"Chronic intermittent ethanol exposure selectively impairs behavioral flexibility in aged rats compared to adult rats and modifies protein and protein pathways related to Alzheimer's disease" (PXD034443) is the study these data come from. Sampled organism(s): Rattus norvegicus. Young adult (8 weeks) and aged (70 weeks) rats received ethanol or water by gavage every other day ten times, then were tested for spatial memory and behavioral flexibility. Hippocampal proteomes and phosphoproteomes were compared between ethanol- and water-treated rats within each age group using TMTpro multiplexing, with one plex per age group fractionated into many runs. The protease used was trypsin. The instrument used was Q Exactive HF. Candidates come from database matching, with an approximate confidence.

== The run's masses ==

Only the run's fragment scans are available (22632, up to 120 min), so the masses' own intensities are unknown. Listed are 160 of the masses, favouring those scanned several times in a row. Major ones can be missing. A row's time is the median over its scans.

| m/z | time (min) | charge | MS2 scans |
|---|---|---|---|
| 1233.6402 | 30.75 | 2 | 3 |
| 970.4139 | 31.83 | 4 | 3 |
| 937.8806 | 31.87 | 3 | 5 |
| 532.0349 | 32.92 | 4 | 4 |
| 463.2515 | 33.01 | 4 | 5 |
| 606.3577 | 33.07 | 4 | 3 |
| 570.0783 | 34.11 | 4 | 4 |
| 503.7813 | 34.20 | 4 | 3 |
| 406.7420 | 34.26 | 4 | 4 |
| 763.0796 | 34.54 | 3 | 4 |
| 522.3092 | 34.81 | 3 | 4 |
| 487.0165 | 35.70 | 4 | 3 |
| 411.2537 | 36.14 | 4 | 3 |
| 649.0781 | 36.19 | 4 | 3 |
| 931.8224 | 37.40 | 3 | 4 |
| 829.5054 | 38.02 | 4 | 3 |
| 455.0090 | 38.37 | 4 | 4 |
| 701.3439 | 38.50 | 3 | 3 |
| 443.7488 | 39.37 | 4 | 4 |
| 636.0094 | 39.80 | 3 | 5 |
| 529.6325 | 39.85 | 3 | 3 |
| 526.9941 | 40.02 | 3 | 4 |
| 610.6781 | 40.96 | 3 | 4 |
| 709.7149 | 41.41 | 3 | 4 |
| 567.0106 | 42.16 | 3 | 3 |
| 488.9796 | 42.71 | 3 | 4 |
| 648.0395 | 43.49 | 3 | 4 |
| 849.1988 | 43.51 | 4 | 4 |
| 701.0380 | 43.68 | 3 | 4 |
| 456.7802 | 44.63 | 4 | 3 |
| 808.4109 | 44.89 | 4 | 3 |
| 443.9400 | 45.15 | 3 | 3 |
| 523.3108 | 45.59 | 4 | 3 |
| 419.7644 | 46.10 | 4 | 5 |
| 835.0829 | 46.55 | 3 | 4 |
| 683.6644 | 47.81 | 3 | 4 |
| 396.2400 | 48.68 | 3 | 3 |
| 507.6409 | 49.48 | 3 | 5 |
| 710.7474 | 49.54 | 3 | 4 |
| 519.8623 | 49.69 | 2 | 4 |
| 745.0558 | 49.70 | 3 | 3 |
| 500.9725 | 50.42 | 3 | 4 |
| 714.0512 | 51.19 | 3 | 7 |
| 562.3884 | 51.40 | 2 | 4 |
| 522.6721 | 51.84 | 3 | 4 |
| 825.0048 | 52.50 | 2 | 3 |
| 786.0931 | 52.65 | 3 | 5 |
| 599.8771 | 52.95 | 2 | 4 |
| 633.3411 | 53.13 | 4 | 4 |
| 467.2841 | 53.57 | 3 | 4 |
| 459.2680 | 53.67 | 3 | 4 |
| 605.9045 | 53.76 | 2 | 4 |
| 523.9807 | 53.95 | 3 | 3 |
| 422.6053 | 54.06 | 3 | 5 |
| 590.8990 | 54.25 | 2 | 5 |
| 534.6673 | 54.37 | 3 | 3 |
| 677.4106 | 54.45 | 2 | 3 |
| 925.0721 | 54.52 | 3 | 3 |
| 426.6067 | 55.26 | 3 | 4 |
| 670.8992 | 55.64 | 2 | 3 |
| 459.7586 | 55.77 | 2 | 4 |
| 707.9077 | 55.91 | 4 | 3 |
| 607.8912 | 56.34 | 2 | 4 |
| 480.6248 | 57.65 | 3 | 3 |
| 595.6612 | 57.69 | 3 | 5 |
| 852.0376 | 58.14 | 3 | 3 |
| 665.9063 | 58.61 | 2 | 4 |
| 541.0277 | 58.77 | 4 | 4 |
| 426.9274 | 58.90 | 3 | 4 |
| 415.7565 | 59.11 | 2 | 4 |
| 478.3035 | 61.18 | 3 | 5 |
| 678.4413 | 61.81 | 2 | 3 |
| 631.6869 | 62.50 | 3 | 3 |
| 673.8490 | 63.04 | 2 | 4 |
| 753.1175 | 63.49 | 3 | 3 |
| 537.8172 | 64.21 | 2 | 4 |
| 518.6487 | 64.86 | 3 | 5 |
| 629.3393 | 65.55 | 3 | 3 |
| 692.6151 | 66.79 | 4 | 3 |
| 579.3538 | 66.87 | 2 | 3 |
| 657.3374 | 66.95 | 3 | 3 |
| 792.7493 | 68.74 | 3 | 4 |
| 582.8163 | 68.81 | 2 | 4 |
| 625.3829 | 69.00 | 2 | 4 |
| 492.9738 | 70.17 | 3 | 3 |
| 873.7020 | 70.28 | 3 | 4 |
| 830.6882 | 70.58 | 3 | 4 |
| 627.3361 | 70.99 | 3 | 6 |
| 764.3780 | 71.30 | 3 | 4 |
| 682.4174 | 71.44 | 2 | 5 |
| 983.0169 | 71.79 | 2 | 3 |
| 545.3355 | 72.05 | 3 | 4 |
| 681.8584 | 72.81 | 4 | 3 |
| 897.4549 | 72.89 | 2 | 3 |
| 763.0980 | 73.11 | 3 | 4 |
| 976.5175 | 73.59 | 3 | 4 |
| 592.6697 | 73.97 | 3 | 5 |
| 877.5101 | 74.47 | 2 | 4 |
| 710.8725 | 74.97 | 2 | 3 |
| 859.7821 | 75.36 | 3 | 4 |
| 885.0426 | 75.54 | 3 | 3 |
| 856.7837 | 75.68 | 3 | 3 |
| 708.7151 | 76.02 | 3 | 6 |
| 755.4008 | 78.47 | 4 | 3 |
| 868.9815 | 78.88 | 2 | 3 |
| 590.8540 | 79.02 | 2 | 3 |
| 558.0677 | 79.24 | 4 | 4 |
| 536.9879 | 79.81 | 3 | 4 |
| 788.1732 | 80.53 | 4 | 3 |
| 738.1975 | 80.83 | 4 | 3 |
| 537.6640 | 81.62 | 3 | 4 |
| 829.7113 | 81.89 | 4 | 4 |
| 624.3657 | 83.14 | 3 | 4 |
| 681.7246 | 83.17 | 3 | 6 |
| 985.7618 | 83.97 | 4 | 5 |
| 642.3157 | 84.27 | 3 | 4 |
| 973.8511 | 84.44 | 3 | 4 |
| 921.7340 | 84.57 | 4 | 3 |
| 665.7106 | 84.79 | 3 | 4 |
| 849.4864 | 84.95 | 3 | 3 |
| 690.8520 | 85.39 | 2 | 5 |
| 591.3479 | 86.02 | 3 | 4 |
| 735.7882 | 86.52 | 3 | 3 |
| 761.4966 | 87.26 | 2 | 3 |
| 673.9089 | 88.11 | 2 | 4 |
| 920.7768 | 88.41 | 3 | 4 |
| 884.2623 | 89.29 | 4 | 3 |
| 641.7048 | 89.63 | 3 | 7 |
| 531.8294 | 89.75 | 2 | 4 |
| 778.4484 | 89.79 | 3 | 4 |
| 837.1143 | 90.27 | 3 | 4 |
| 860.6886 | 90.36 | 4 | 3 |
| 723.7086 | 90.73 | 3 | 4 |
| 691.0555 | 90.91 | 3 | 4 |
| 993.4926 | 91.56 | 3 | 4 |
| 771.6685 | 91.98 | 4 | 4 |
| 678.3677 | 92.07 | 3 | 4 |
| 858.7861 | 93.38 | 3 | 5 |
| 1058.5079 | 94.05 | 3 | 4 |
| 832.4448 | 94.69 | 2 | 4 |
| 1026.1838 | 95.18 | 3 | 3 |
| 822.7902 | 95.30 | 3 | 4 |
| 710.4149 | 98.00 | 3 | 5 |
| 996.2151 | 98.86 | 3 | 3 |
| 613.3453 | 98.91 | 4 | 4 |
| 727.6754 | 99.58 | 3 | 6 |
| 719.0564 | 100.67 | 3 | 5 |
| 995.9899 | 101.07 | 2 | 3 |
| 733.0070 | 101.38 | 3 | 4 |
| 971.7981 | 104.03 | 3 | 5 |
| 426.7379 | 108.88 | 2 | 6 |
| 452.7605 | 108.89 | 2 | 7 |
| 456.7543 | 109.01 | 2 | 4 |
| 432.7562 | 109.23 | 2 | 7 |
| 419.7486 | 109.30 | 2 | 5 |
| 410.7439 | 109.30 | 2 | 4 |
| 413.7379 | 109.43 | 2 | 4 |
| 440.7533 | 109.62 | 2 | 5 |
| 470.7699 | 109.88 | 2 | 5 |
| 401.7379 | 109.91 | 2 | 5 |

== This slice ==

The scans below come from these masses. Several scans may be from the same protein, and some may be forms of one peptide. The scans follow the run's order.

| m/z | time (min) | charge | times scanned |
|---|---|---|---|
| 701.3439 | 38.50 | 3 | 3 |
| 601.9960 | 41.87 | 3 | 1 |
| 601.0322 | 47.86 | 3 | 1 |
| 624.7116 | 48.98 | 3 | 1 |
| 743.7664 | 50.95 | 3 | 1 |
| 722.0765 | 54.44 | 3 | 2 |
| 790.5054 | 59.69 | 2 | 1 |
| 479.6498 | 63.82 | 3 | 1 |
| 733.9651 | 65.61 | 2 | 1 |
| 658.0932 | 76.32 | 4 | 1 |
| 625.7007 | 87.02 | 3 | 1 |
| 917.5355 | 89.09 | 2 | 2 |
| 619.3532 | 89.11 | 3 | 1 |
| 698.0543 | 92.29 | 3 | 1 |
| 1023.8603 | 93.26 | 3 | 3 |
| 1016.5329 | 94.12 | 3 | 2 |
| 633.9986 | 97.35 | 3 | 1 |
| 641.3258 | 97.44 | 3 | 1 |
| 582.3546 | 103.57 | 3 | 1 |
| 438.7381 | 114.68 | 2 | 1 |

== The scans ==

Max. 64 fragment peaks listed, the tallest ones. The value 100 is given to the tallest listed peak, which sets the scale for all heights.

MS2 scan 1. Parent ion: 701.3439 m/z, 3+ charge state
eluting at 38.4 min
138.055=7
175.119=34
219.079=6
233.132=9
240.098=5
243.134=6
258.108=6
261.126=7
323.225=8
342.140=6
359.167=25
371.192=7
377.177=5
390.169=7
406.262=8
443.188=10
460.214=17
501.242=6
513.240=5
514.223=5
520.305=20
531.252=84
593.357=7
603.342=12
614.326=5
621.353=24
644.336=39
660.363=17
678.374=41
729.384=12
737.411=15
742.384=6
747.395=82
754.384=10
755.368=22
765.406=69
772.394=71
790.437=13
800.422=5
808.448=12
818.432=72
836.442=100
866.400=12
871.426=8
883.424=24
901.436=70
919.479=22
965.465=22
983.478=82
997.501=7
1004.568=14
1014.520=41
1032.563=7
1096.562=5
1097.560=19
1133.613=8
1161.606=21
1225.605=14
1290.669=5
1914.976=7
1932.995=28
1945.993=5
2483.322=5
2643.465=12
Fragment assignments: none made
Putative peptide: no reliable match

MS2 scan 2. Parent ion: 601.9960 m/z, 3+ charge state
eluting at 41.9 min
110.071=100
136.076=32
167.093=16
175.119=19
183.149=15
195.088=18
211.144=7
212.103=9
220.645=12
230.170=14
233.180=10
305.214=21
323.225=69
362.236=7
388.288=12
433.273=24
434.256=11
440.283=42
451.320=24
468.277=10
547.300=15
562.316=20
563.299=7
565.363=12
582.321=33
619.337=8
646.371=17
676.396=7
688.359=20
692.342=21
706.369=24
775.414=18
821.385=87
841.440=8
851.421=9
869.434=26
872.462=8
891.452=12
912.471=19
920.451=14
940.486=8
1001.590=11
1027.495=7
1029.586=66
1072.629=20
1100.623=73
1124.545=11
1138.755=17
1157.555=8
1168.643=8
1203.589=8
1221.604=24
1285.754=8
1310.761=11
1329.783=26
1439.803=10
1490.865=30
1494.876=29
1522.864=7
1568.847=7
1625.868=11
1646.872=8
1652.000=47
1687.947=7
Fragment assignments: 451.320 is y1 +K[TMTpro], 565.363 is y2 +N, 468.277 is y5^2 +IEQ, 434.256 is b1 +[TMTpro]-E, 619.337 is b3 +NA, 706.369 is b4 +S, 869.434 is b5 +Y, 676.396 is y3-NH3, 688.359 is b4-H2O, 851.421 is b5-H2O, 1221.604 is b8-H2O, 841.440 is a5, 136.076 is imm. Y, 305.214 is intact tag
Putative peptide: [TMTpro]-ENASYIEQNK[TMTpro] 0.99
Protein: Discs large MAGUK scaffold protein 2 (Dlg2, A0A8I5ZK38)

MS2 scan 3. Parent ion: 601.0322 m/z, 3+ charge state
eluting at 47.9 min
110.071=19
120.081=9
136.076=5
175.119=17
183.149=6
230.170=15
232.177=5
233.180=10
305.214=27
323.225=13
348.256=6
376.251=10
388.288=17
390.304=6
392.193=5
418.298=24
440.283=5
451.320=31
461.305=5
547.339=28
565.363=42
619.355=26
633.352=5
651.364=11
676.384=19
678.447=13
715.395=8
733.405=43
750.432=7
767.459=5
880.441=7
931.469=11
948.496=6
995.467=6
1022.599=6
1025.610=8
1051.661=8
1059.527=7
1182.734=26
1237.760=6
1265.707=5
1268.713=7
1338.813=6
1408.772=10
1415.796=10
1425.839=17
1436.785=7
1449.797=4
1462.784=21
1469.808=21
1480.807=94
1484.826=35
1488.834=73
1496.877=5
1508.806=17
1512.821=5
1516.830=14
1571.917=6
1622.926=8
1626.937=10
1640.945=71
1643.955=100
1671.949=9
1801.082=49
Fragment assignments: 175.119 is y1 +R, 619.355 is y5, 1051.661 is y6 +K[TMTpro], 1237.760 is y8 +SV, 1338.813 is y9 +T, 1425.839 is y10 +S, 376.251 is b1 +[TMTpro]-A, 651.364 is b4 +STS, 750.432 is b5 +V, 1182.734 is b6 +K[TMTpro], 392.193 is y3-NH3, 633.352 is b4-H2O, 348.256 is a1, 1801.082 is p, 120.081 is imm. F, 305.214 is intact tag
Putative peptide: [TMTpro]-ASTSVK[TMTpro]PIFSR 0.90
Protein: NADH dehydrogenase [ubiquinone] 1 alpha subcomplex subunit 6 (Ndufa6, D4A3V2)

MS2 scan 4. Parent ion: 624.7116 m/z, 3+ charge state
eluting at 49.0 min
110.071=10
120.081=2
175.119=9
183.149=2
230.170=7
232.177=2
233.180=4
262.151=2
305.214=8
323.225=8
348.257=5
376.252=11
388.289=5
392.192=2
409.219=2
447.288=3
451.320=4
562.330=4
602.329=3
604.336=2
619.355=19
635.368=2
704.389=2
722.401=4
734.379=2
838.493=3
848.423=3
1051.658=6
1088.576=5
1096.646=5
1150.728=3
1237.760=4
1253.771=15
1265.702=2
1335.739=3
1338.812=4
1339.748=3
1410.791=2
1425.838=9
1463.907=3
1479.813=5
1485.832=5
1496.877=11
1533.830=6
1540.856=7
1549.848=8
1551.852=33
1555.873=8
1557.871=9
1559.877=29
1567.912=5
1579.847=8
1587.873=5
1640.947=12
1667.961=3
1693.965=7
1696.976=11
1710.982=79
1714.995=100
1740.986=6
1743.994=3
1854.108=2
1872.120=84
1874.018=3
Against scan 3, the neutral mass is about 71.04 Da heavier. Recurring here: that scan's b1, y1, y5, y6, y8, y9 and y10. Shifted by that mass: scan 3's b4 to 722.401 (b5 here), b6 to 1253.771 (b7 here).
Fragment assignments: 175.119 is y1 +R, 262.151 is y2 +S, 409.219 is y3 +F, 619.355 is y5 +PI, 1051.658 is y6 +K[TMTpro], 1150.728 is y7 +V, 1237.760 is y8 +S, 1338.812 is y9 +T, 1425.838 is y10 +S, 1496.877 is y11 +A, 376.252 is b1 +[TMTpro]-A, 447.288 is b2 +A, 635.368 is b4 +ST, 722.401 is b5 +S, 1253.771 is b7 +VK[TMTpro], 1463.907 is b9 +PI, 392.192 is y3-NH3, 602.329 is y5-NH3, 704.389 is b5-H2O, 348.257 is a1, 1872.120 is p, 120.081 is imm. F, 305.214 is intact tag
Putative peptide: [TMTpro]-AASTSVK[TMTpro]PIFSR 0.99
Protein: NADH dehydrogenase [ubiquinone] 1 alpha subcomplex subunit 6 (Ndufa6, D4A3V2)

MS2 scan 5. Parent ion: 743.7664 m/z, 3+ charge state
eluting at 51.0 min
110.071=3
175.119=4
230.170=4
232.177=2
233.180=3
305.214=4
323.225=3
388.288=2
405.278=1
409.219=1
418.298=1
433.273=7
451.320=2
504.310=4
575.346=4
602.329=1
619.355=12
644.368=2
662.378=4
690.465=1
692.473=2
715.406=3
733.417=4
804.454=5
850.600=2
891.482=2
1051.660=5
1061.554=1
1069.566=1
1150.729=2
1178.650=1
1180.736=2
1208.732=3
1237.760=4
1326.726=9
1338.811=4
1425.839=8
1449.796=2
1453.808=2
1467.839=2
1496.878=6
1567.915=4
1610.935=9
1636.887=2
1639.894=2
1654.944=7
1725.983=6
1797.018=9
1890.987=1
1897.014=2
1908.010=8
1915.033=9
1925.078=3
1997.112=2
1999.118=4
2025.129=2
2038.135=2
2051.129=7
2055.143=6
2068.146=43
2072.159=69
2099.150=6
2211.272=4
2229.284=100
Compared with scan 4, the neutral mass is about 357.16 Da heavier. Shared peaks include scan 4's y3, y5, y6, y7, y8, y9, y10 and y11. Moved by the same mass: scan 4's b1 to 733.417 (b5 here), b2 to 804.454 (b6 here), b7 to 1610.935 (b11 here).
Fragment assignments: 175.119 is y1 +R, 409.219 is y3 +FS, 619.355 is y5 +PI, 1051.660 is y6 +K[TMTpro], 1150.729 is y7 +V, 1237.760 is y8 +S, 1338.811 is y9 +T, 1425.839 is y10 +S, 1496.878 is y11 +A, 1567.915 is y12 +A, 1654.944 is y13 +S, 1725.983 is y14 +A, 1797.018 is y15 +A, 433.273 is b1 +[TMTpro]-Q, 504.310 is b2 +A, 575.346 is b3 +A, 662.378 is b4 +S, 733.417 is b5 +A, 804.454 is b6 +A, 891.482 is b7 +S, 1610.935 is b11, 602.329 is y5-NH3, 644.368 is b4-H2O, 715.406 is b5-H2O, 1061.554 is b9-H2O, 2038.135 is b15-NH3, 405.278 is a1, 2229.284 is p, 305.214 is intact tag
Putative peptide: [TMTpro]-QAASAASTSVK[TMTpro]PIFSR 0.99
Protein: NADH dehydrogenase [ubiquinone] 1 alpha subcomplex subunit 6 (Ndufa6, D4A3V2)

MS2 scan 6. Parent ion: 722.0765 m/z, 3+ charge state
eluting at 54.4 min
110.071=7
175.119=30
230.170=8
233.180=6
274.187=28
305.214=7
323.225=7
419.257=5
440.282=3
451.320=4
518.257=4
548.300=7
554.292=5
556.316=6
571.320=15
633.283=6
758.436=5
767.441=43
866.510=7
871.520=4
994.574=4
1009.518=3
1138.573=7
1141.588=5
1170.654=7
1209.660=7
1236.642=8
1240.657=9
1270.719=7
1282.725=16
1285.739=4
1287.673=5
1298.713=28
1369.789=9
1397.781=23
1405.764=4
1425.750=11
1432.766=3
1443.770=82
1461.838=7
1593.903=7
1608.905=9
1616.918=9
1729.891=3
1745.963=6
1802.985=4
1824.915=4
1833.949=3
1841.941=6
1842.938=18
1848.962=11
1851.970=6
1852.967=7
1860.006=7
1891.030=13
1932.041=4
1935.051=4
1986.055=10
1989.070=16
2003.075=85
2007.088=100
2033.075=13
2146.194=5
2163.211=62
Fragment assignments: 175.119 is y1 +R, 274.187 is y2 +V, 518.257 is y4 +ED, 633.283 is y5 +D, 1616.918 is y11, 1745.963 is y12 +E, 419.257 is b1 +[TMTpro]-N, 548.300 is b2 +E, 758.436 is b4 +PL, 871.520 is b5 +I, 1891.030 is b11, 305.214 is intact tag
Putative peptide: [TMTpro]-NEPLIIK[TMTpro]DDEDVR 0.90
Protein: Cadherin-8 (Cdh8, O54800)

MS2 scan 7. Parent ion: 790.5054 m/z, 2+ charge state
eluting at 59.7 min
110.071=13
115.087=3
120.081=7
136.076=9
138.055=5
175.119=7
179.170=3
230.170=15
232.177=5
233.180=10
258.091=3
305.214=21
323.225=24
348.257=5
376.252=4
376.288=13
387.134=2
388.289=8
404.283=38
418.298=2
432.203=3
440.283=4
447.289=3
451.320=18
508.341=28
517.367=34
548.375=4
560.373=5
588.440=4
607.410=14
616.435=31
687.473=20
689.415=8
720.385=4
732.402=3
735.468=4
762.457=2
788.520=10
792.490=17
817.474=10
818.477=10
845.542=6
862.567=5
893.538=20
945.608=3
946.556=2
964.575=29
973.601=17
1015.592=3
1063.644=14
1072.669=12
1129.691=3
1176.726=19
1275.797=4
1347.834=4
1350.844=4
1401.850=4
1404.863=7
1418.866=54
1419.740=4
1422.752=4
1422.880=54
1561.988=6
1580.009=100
Fragment assignments: 451.320 is y1 +K[TMTpro], 508.341 is y2 +G, 607.410 is y3 +V, 735.468 is y4 +Q, 792.490 is y5 +G, 893.538 is y6 +T, 964.575 is y7 +A, 1063.644 is y8 +V, 1176.726 is y9 +L, 404.283 is b1 +[TMTpro]-V, 517.367 is b2 +L, 616.435 is b3 +V, 687.473 is b4 +A, 788.520 is b5 +T, 845.542 is b6 +G, 973.601 is b7 +Q, 1072.669 is b8 +V, 1129.691 is b9 +G, 946.556 is y7-H2O, 376.288 is a1, 588.440 is a3, 945.608 is a7, 1580.009 is p, 305.214 is intact tag
Putative peptide: [TMTpro]-VLVATGQVGK[TMTpro] 0.99
Protein: Echinoderm microtubule-associated protein-like 5 (Eml5, Q6ED65)

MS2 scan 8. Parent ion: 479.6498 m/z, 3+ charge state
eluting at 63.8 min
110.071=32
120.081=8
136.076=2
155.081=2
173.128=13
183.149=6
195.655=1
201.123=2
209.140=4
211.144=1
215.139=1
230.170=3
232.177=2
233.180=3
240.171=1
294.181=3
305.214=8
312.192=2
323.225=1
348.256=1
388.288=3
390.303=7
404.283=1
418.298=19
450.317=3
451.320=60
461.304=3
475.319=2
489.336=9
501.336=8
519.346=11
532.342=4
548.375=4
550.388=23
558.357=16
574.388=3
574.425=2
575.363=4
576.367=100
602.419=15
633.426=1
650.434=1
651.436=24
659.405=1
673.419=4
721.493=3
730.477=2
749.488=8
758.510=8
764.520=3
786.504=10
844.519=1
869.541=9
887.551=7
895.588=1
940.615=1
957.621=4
Fragment assignments: 451.320 is y1 +K[TMTpro], 550.388 is y2 +V, 651.436 is y3 +T, 764.520 is y4 +I, 418.298 is b1 +[TMTpro]-I, 519.346 is b2 +T, 576.367 is b3 +G, 673.419 is b4 +P, 786.504 is b5 +I, 887.551 is b6 +T, 633.426 is y3-H2O, 501.336 is b2-H2O, 558.357 is b3-H2O, 869.541 is b6-H2O, 390.303 is a1, 548.375 is a3, 758.510 is a5, 155.081 is int GP, 173.128 is int TV-CO, 183.149 is int PI-CO, 201.123 is int TV, 211.144 is int PI, 215.139 is int IT, 294.181 is int PIT-H2O, 312.192 is int PIT, 305.214 is intact tag
Putative peptide: [TMTpro]-ITGPITVK[TMTpro] 0.99
Protein: Noelin-3 (Olfm3, P63057)

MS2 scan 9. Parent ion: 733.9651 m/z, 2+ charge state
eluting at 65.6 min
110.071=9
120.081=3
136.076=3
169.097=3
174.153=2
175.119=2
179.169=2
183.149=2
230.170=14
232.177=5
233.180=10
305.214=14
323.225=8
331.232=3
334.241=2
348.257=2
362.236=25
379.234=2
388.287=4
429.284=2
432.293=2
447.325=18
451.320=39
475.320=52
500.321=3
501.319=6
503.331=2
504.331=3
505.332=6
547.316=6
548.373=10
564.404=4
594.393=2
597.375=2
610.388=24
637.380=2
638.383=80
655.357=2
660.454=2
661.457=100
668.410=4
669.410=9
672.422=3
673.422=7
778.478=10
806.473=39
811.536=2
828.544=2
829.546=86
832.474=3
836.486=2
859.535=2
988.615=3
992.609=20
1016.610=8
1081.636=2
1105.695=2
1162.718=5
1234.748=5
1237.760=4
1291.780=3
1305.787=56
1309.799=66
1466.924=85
Fragment assignments: 451.320 is y1 +K[TMTpro], 564.404 is y2 +L, 661.457 is y3 +P, 829.546 is y5 +PA, 992.609 is y6 +Y, 1105.695 is y7 +L, 362.236 is b1 +[TMTpro]-G, 475.320 is b2 +L, 638.383 is b3 +Y, 806.473 is b5 +PA, 1016.610 is b7 +PL, 334.241 is a1, 447.325 is a2, 610.388 is a3, 778.478 is a5, 988.615 is a7, 1466.924 is p, 169.097 is int PA, 379.234 is int PAPL, 136.076 is imm. Y, 305.214 is intact tag
Putative peptide: [TMTpro]-GLYPAPLK[TMTpro] 0.99
Protein: Trifunctional enzyme subunit alpha, mitochondrial (Hadha, Q64428)

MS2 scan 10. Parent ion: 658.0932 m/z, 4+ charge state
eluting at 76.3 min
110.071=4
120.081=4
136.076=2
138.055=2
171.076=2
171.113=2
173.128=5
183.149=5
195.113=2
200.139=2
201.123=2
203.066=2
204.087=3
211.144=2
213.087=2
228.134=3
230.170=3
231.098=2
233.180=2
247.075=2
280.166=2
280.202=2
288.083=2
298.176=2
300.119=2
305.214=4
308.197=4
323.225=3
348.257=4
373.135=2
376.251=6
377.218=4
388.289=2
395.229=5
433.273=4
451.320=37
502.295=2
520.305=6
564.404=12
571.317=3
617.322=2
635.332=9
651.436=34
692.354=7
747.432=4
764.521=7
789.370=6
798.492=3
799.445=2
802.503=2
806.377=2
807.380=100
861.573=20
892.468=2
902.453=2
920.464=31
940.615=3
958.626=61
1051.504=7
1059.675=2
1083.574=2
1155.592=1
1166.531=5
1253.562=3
Fragment assignments: 451.320 is y1 +K[TMTpro], 564.404 is y2 +I, 651.436 is y3 +S, 764.521 is y4 +I, 861.573 is y5 +P, 958.626 is y6 +P, 1059.675 is y7 +T, 376.251 is b1 +[TMTpro]-A, 433.273 is b2 +G, 520.305 is b3 +S, 635.332 is b4 +D, 692.354 is b5 +G, 807.380 is b6 +D, 920.464 is b7 +I, 1051.504 is b8 +M, 1166.531 is b9 +D, 1253.562 is b10 +S, 940.615 is y6-H2O, 502.295 is b3-H2O, 617.322 is b4-H2O, 789.370 is b6-H2O, 902.453 is b7-H2O, 348.257 is a1, 892.468 is a7, 173.128 is int IS-CO, 183.149 is int PI-CO, 195.113 is int PP, 201.123 is int IS, 203.066 is int SD, 211.144 is int PI, 213.087 is int TE-H2O, 231.098 is int TE, 247.075 is int MD, 280.166 is int PIS-H2O, 288.083 is int DGD, 298.176 is int PIS, 308.197 is int PPI, 395.229 is int PPIS, 305.214 is intact tag
Putative peptide: [TMTpro]-AGSDGDIMDSSTETPPISIK[TMTpro] 0.99
Protein: Capping protein regulator and myosin 1 linker 2 (Carmil2, A0A8I6AF10)

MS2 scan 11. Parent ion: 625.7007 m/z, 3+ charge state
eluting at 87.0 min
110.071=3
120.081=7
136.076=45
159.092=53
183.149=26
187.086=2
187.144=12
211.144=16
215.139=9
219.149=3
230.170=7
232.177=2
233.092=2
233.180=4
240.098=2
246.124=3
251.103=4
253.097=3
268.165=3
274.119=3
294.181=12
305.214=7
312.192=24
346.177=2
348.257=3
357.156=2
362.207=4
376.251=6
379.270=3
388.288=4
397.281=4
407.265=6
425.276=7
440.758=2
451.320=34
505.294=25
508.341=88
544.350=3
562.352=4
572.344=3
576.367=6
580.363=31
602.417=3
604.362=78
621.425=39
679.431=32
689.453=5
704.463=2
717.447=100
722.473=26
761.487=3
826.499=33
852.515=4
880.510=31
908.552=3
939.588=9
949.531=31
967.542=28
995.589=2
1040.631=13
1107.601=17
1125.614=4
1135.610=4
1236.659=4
Fragment assignments: 451.320 is y1 +K[TMTpro], 508.341 is y2 +G, 621.425 is y3 +L, 722.473 is y4 +T, 908.552 is y5 +W, 995.589 is y6 +S, 376.251 is b1 +[TMTpro]-A, 505.294 is b2 +E, 604.362 is b3 +V, 717.447 is b4 +I, 880.510 is b5 +Y, 967.542 is b6 +S, 704.463 is y4-H2O, 949.531 is b6-H2O, 1135.610 is b7-H2O, 1236.659 is b8-H2O, 348.257 is a1, 576.367 is a3, 689.453 is a4, 852.515 is a5, 187.144 is int TL-CO, 215.139 is int TL, 233.092 is int YS-H2O, 246.124 is int SW-CO, 251.103 is int YS, 274.119 is int SW, 136.076 is imm. Y, 159.092 is imm. W, 305.214 is intact tag
Putative peptide: [TMTpro]-AEVIYSWTLGK[TMTpro] 0.99
Protein: Gamma-aminobutyric acid receptor subunit alpha-3 (Gabra3, P20236)

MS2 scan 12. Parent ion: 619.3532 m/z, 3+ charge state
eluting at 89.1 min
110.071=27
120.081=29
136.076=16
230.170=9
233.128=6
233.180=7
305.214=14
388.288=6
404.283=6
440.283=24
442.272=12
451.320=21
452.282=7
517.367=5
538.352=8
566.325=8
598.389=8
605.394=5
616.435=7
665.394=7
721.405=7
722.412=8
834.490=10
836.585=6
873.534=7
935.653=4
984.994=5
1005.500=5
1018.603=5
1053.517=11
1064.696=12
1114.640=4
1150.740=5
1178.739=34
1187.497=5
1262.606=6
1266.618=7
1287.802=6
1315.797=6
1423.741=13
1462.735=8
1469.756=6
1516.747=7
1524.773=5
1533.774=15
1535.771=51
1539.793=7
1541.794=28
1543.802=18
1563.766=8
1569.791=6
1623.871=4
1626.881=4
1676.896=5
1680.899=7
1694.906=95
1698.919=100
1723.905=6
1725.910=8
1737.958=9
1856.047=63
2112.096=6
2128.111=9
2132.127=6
Fragment assignments: 451.320 is y1 +K[TMTpro], 538.352 is y2 +S, 452.282 is b1 +[TMTpro]-F, 1005.500 is b6, 1856.047 is p, 120.081 is imm. F, 305.214 is intact tag
Putative peptide: [TMTpro]-FMASIEVITSK[TMTpro] and a sodium ion in place of a proton (+21.982 Da), position not fixed by the fragments 0.35
Protein: Sodium/calcium exchanger 2 (Slc8a2, P48768), if the peptide is right

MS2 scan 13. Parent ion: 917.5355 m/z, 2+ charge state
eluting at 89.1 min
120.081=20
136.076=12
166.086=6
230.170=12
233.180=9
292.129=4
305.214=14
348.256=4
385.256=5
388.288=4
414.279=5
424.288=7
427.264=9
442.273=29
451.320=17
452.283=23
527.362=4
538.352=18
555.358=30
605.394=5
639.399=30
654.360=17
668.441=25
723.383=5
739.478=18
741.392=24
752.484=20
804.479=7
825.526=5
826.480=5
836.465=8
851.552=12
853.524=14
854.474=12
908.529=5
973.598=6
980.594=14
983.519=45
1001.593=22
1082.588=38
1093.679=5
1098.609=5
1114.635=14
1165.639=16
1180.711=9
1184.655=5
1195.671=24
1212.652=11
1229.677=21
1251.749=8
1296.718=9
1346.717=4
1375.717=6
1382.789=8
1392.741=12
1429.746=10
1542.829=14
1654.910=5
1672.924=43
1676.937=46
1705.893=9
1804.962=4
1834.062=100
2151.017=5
Fragment assignments: 451.320 is y1 +K[TMTpro], 538.352 is y2 +S, 639.399 is y3 +T, 752.484 is y4 +I, 851.552 is y5 +V, 980.594 is y6 +E, 1093.679 is y7 +I, 1180.711 is y8 +S, 1251.749 is y9 +A, 1382.789 is y10 +M, 452.283 is b1 +[TMTpro]-F, 654.360 is b3 +MA, 741.392 is b4 +S, 854.474 is b5 +I, 983.519 is b6 +E, 1082.588 is b7 +V, 1195.671 is b8 +I, 1296.718 is b9 +T, 723.383 is b4-H2O, 836.465 is b5-H2O, 424.288 is a1, 826.480 is a5, 908.529 is p-H2O^2, 1834.062 is p, 120.081 is imm. F, 305.214 is intact tag
Putative peptide: [TMTpro]-FMASIEVITSK[TMTpro] 0.99
Protein: Sodium/calcium exchanger 2 (Slc8a2, P48768)

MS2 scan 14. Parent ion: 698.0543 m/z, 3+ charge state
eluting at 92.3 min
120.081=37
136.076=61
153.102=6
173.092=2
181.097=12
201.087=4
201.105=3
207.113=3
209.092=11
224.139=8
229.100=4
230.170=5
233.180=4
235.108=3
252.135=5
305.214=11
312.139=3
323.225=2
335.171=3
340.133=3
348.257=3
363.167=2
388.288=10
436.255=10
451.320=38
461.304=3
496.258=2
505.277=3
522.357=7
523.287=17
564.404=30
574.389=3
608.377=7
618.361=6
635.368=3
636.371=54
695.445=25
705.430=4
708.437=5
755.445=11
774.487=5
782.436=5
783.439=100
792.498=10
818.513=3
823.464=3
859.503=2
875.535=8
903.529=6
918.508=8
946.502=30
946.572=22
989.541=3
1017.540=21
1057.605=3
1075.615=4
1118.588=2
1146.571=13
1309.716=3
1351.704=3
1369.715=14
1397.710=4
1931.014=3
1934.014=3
Fragment assignments: 451.320 is y1 +K[TMTpro], 564.404 is y2 +L, 695.445 is y3 +M, 1057.605 is y6 +FTN, 436.255 is b1 +[TMTpro]-M, 523.287 is b2 +S, 636.371 is b3 +L, 1397.710 is b9, 505.277 is b2-H2O, 618.361 is b3-H2O, 1017.540 is b6-H2O, 608.377 is a3, 1369.715 is a9, 363.167 is int FTN, 120.081 is imm. F, 305.214 is intact tag
Putative peptide: [TMTpro]-MSLNERFTNMLK[TMTpro] 0.85
Protein: Chromatin target of PRMT1 protein (Chtop, Q498T2)

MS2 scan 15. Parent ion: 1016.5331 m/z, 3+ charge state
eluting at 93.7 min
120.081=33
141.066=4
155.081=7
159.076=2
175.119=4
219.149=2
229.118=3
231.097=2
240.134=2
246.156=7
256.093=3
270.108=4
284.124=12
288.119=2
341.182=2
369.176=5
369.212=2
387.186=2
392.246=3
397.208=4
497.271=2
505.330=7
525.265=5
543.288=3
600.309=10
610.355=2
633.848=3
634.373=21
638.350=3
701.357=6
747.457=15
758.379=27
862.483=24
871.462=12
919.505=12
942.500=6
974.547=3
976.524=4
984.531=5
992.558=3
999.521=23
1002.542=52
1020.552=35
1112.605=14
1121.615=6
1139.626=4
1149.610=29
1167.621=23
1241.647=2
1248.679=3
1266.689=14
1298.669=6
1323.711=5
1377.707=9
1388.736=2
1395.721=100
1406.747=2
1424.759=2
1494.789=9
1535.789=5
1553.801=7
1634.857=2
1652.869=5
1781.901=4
Fragment assignments: 175.119 is y1 +R, 246.156 is y2 +A, 543.288 is y5 +PAE, 600.309 is y6 +G, 701.357 is y7 +T, 758.379 is y8 +G, 871.462 is y9 +L, 942.500 is y10 +A, 999.521 is y11 +G, 1112.605 is y12 +L, 1241.647 is y13 +E, 1298.669 is y14 +G, 1395.721 is y15 +P, 1494.789 is y16 +V, 1781.901 is y19 +GTE, 392.246 is b1 +[TMTpro]-S, 505.330 is b2 +I, 634.373 is b3 +E, 747.457 is b4 +L, 862.483 is b5 +D, 919.505 is b6 +G, 1020.552 is b7 +T, 1167.621 is b8 +F, 1266.689 is b9 +V, 1323.711 is b10 +G, 1424.759 is b11 +T, 1553.801 is b12 +E, 1652.869 is b13 +V, 1377.707 is y15-H2O, 1002.542 is b7-H2O, 1149.610 is b8-H2O, 1248.679 is b9-H2O, 1406.747 is b11-H2O, 1535.789 is b12-H2O, 1634.857 is b13-H2O, 992.558 is a7, 1139.626 is a8, 141.066 is int GT-H2O, 155.081 is int PG, 159.076 is int GT, 229.118 is int LD, 231.097 is int TE, 270.108 is int GTE-H2O, 284.124 is int PGE, 288.119 is int GTE, 369.176 is int PAEA, 387.186 is int LDGT, 397.208 is int PGEL, 525.265 is int PGELGA, 120.081 is imm. F
Putative peptide: [TMTpro]-SIELDGTFVGTEVPGELGALGTGPAEAR 0.99
Protein: Sodium/calcium exchanger 2 (Slc8a2, P48768)

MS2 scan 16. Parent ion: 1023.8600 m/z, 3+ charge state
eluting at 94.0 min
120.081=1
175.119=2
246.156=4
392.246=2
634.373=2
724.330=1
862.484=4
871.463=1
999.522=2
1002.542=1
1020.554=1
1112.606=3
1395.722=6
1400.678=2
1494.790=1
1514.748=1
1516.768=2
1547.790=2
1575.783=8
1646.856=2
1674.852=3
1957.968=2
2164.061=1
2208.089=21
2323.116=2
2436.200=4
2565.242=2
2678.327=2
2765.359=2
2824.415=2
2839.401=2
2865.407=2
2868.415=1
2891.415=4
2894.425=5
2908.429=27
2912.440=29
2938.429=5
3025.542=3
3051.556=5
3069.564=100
Fragment assignments: 175.119 is y1 +R, 246.156 is y2 +A, 871.463 is y9, 999.522 is y11 +GA, 1112.606 is y12 +L, 1395.722 is y15 +PGE, 1494.790 is y16 +V, 2208.089 is y23, 2323.116 is y24 +D, 2436.200 is y25 +L, 2565.242 is y26 +E, 2678.327 is y27 +I, 392.246 is b1 +[TMTpro]-S, 634.373 is b3 +IE, 862.484 is b5 +LD, 1020.554 is b7 +GT, 1575.783 is b12, 1674.852 is b13 +V, 1957.968 is b16 +PGE, 2824.415 is b26, 1002.542 is b7-H2O, 1547.790 is a12, 1646.856 is a13, 3069.564 is p, 120.081 is imm. F
Putative peptide: [TMTpro]-SIELDGTFVGTEVPGELGALGTGPAEAR plus a sodium ion in place of a proton (+21.982 Da), site not determined 0.40
Protein: Sodium/calcium exchanger 2 (Slc8a2, P48768), if the peptide is right

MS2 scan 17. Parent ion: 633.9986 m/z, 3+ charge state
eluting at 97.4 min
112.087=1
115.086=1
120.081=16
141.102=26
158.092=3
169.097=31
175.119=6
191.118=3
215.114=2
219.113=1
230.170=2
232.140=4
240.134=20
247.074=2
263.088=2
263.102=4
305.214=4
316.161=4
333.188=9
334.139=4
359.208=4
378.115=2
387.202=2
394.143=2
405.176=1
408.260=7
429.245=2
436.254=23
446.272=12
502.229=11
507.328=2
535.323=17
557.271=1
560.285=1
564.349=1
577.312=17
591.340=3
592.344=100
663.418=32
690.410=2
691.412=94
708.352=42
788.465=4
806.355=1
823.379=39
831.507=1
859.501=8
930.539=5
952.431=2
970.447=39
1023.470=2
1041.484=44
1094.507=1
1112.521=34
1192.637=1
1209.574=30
Fragment assignments: 175.119 is y1 +R, 232.140 is y2 +G, 333.188 is y3 +T, 446.272 is y4 +L, 577.312 is y5 +M, 708.352 is y6 +M, 823.379 is y7 +D, 970.447 is y8 +F, 1041.484 is y9 +A, 1112.521 is y10 +A, 1209.574 is y11 +P, 436.254 is b1 +[TMTpro]-M, 535.323 is b2 +V, 592.344 is b3 +G, 691.412 is b4 +V, 788.465 is b5 +P, 859.501 is b6 +A, 930.539 is b7 +A, 1192.637 is b9 +FD, 158.092 is y1-NH3, 215.114 is y2-NH3, 316.161 is y3-NH3, 429.245 is y4-NH3, 560.285 is y5-NH3, 806.355 is y7-NH3, 952.431 is y8-H2O, 1023.470 is y9-H2O, 1094.507 is y10-H2O, 408.260 is a1, 507.328 is a2, 564.349 is a3, 663.418 is a4, 831.507 is a6, 141.102 is int PA-CO, 169.097 is int PA, 191.118 is int AF-CO, 219.113 is int AF, 240.134 is int PAA, 247.074 is int DM, 263.088 is int MM, 263.102 is int FD, 334.139 is int AFD, 378.115 is int DMM, 387.202 is int PAAF, 394.143 is int FDM, 405.176 is int AAFD, 502.229 is int PAAFD, 112.087 is imm. R-NH3, 120.081 is imm. F, 305.214 is intact tag
Putative peptide: [TMTpro]-MVGVPAAFDMMLTGR 0.99
Protein: Trifunctional enzyme subunit alpha, mitochondrial (Hadha, Q64428)

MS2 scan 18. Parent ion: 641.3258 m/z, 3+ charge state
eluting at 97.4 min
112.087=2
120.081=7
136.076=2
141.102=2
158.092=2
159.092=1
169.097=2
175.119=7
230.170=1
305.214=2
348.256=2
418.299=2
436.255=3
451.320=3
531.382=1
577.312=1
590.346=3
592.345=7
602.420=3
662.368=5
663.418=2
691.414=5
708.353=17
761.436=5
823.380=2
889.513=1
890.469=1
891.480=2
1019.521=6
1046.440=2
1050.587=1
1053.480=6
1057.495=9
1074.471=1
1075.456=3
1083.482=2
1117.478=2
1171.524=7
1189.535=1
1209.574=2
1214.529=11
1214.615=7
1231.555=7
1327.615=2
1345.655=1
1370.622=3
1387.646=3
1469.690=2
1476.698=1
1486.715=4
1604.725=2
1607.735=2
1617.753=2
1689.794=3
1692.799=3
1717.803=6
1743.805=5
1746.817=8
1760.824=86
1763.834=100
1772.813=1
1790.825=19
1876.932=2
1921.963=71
Relative to scan 17, the neutral mass is about 21.98 Da heavier. The peaks in common include that scan's b1, b3, b4, y1, y5 and y6. Moved by the same mass: that scan's b9 to 1214.615, y11 to 1231.555.
Fragment assignments: 175.119 is y1 +R, 577.312 is y5, 708.353 is y6 +M, 1231.555 is y11, 1387.646 is y13 +GV, 1486.715 is y14 +V, 436.255 is b1 +[TMTpro]-M, 592.345 is b3 +VG, 691.414 is b4 +V, 1214.615 is b9, 1345.655 is b10 +M, 1476.698 is b11 +M, 158.092 is y1-NH3, 1046.440 is y9-NH3, 1117.478 is y10-NH3, 1214.529 is y11-NH3, 1370.622 is y13-NH3, 1469.690 is y14-NH3, 663.418 is a4, 1921.963 is p, 112.087 is imm. R-NH3, 120.081 is imm. F, 305.214 is intact tag
Putative peptide: [TMTpro]-MVGVPAAFDMMLTGR, carrying a sodium ion in place of a proton (+21.982 Da) at an undetermined site 0.90
Protein: Trifunctional enzyme subunit alpha, mitochondrial (Hadha, Q64428)

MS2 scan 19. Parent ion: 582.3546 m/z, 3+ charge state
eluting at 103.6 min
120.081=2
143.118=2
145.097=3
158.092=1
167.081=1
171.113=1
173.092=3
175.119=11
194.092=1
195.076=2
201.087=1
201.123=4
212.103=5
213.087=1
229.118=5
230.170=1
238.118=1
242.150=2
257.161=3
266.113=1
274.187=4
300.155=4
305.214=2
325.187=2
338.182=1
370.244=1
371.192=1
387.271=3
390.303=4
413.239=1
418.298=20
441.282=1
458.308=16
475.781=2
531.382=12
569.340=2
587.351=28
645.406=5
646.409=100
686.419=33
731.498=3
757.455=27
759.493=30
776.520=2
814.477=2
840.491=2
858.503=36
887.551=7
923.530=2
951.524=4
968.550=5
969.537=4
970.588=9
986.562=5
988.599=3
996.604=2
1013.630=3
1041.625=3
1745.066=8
Fragment assignments: 175.119 is y1 +R, 274.187 is y2 +V, 387.271 is y3 +L, 458.308 is y4 +A, 587.351 is y5 +E, 686.419 is y6 +V, 757.455 is y7 +A, 858.503 is y8 +T, 986.562 is y9 +Q, 418.298 is b1 +[TMTpro]-I, 531.382 is b2 +L, 646.409 is b3 +D, 759.493 is b4 +L, 887.551 is b5 +Q, 988.599 is b6 +T, 158.092 is y1-NH3, 257.161 is y2-NH3, 370.244 is y3-NH3, 441.282 is y4-NH3, 569.340 is y5-H2O, 840.491 is y8-H2O, 968.550 is y9-H2O, 969.537 is y9-NH3, 970.588 is b6-H2O, 1041.625 is b7-H2O, 390.303 is a1, 731.498 is a4, 143.118 is int AV-CO, 145.097 is int TA-CO, 171.113 is int AV, 173.092 is int TA, 201.087 is int EA, 201.123 is int LD-CO, 229.118 is int LD, 242.150 is int LQ, 300.155 is int AVE, 371.192 is int AVEA, 413.239 is int VEAL, 305.214 is intact tag
Putative peptide: [TMTpro]-ILDLQTAVEALVR 0.99
Protein: Signal transducer and activator of transcription (Stat2, Q5XI26)

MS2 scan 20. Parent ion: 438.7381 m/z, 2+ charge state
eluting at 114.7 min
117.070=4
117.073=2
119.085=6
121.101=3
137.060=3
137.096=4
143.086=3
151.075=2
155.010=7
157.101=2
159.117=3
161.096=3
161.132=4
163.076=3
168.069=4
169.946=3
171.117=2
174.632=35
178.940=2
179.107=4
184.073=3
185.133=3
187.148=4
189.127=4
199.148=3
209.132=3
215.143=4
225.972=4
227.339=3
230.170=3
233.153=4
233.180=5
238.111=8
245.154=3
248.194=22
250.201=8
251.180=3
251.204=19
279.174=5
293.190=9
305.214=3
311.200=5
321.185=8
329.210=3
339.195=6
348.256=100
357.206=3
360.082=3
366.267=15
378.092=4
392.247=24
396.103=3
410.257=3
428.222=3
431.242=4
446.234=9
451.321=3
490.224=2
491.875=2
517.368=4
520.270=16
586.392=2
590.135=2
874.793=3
Fragment assignments: none made
Putative peptide: no peptide assigned

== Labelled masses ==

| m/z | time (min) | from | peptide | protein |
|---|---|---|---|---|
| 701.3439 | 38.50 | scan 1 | unknown | - |
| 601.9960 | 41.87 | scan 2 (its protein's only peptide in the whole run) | [TMTpro]-ENASYIEQNK[TMTpro] | Dlg2 (rests on one peptide) |
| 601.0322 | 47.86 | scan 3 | [TMTpro]-ASTSVK[TMTpro]PIFSR | Ndufa6 |
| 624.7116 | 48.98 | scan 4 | [TMTpro]-AASTSVK[TMTpro]PIFSR | Ndufa6 |
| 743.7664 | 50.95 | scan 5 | [TMTpro]-QAASAASTSVK[TMTpro]PIFSR | Ndufa6 |
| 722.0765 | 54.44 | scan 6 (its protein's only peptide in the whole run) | [TMTpro]-NEPLIIK[TMTpro]DDEDVR | Cdh8 (rests on one peptide) |
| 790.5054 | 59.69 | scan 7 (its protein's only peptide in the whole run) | [TMTpro]-VLVATGQVGK[TMTpro] | Eml5 (rests on one peptide) |
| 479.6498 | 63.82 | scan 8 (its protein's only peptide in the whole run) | [TMTpro]-ITGPITVK[TMTpro] | Olfm3 (rests on one peptide) |
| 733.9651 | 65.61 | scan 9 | [TMTpro]-GLYPAPLK[TMTpro] | Hadha |
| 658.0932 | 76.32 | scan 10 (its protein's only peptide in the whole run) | [TMTpro]-AGSDGDIMDSSTETPPISIK[TMTpro] | Carmil2 (rests on one peptide) |
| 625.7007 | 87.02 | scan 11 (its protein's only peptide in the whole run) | [TMTpro]-AEVIYSWTLGK[TMTpro] | Gabra3 (rests on one peptide) |
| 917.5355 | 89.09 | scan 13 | [TMTpro]-FMASIEVITSK[TMTpro] | Slc8a2 |
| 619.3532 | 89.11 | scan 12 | [TMTpro]-FMASIEVITSK[TMTpro] with a sodium ion in place of a proton (+21.982 Da); the site is not settled (only a guess) | Slc8a2, if the peptide is right |
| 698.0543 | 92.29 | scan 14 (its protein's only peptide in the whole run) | [TMTpro]-MSLNERFTNMLK[TMTpro] | Chtop (rests on one peptide) |
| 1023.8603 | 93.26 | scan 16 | [TMTpro]-SIELDGTFVGTEVPGELGALGTGPAEAR and a sodium ion in place of a proton (+21.982 Da), position not fixed by the fragments (only a guess) | Slc8a2, if the peptide is right |
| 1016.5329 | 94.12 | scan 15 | [TMTpro]-SIELDGTFVGTEVPGELGALGTGPAEAR | Slc8a2 |
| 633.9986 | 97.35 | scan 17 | [TMTpro]-MVGVPAAFDMMLTGR | Hadha |
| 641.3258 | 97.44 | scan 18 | [TMTpro]-MVGVPAAFDMMLTGR with a sodium ion in place of a proton (+21.982 Da); the site is not settled | Hadha |
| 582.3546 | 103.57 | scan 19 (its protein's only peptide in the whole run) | [TMTpro]-ILDLQTAVEALVR | Stat2 (rests on one peptide) |
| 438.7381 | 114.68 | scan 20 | unknown | - |

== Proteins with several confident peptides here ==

- Scans 3, 4 and 5: 3 peptides of NADH dehydrogenase [ubiquinone] 1 alpha subcomplex subunit 6 (Ndufa6, D4A3V2). These scans cover residues 10-25 of its 130 residues.
- Scans 9, 17 and 18: 2 peptides of Trifunctional enzyme subunit alpha, mitochondrial (Hadha, Q64428). These scans cover residues 191-205 and 296-303 of its 763 residues.
- Scans 13 and 15: 2 peptides of Sodium/calcium exchanger 2 (Slc8a2, P48768). These scans cover residues 93-103 and 279-306 of its 921 residues. Scans 12 and 16 may belong here too.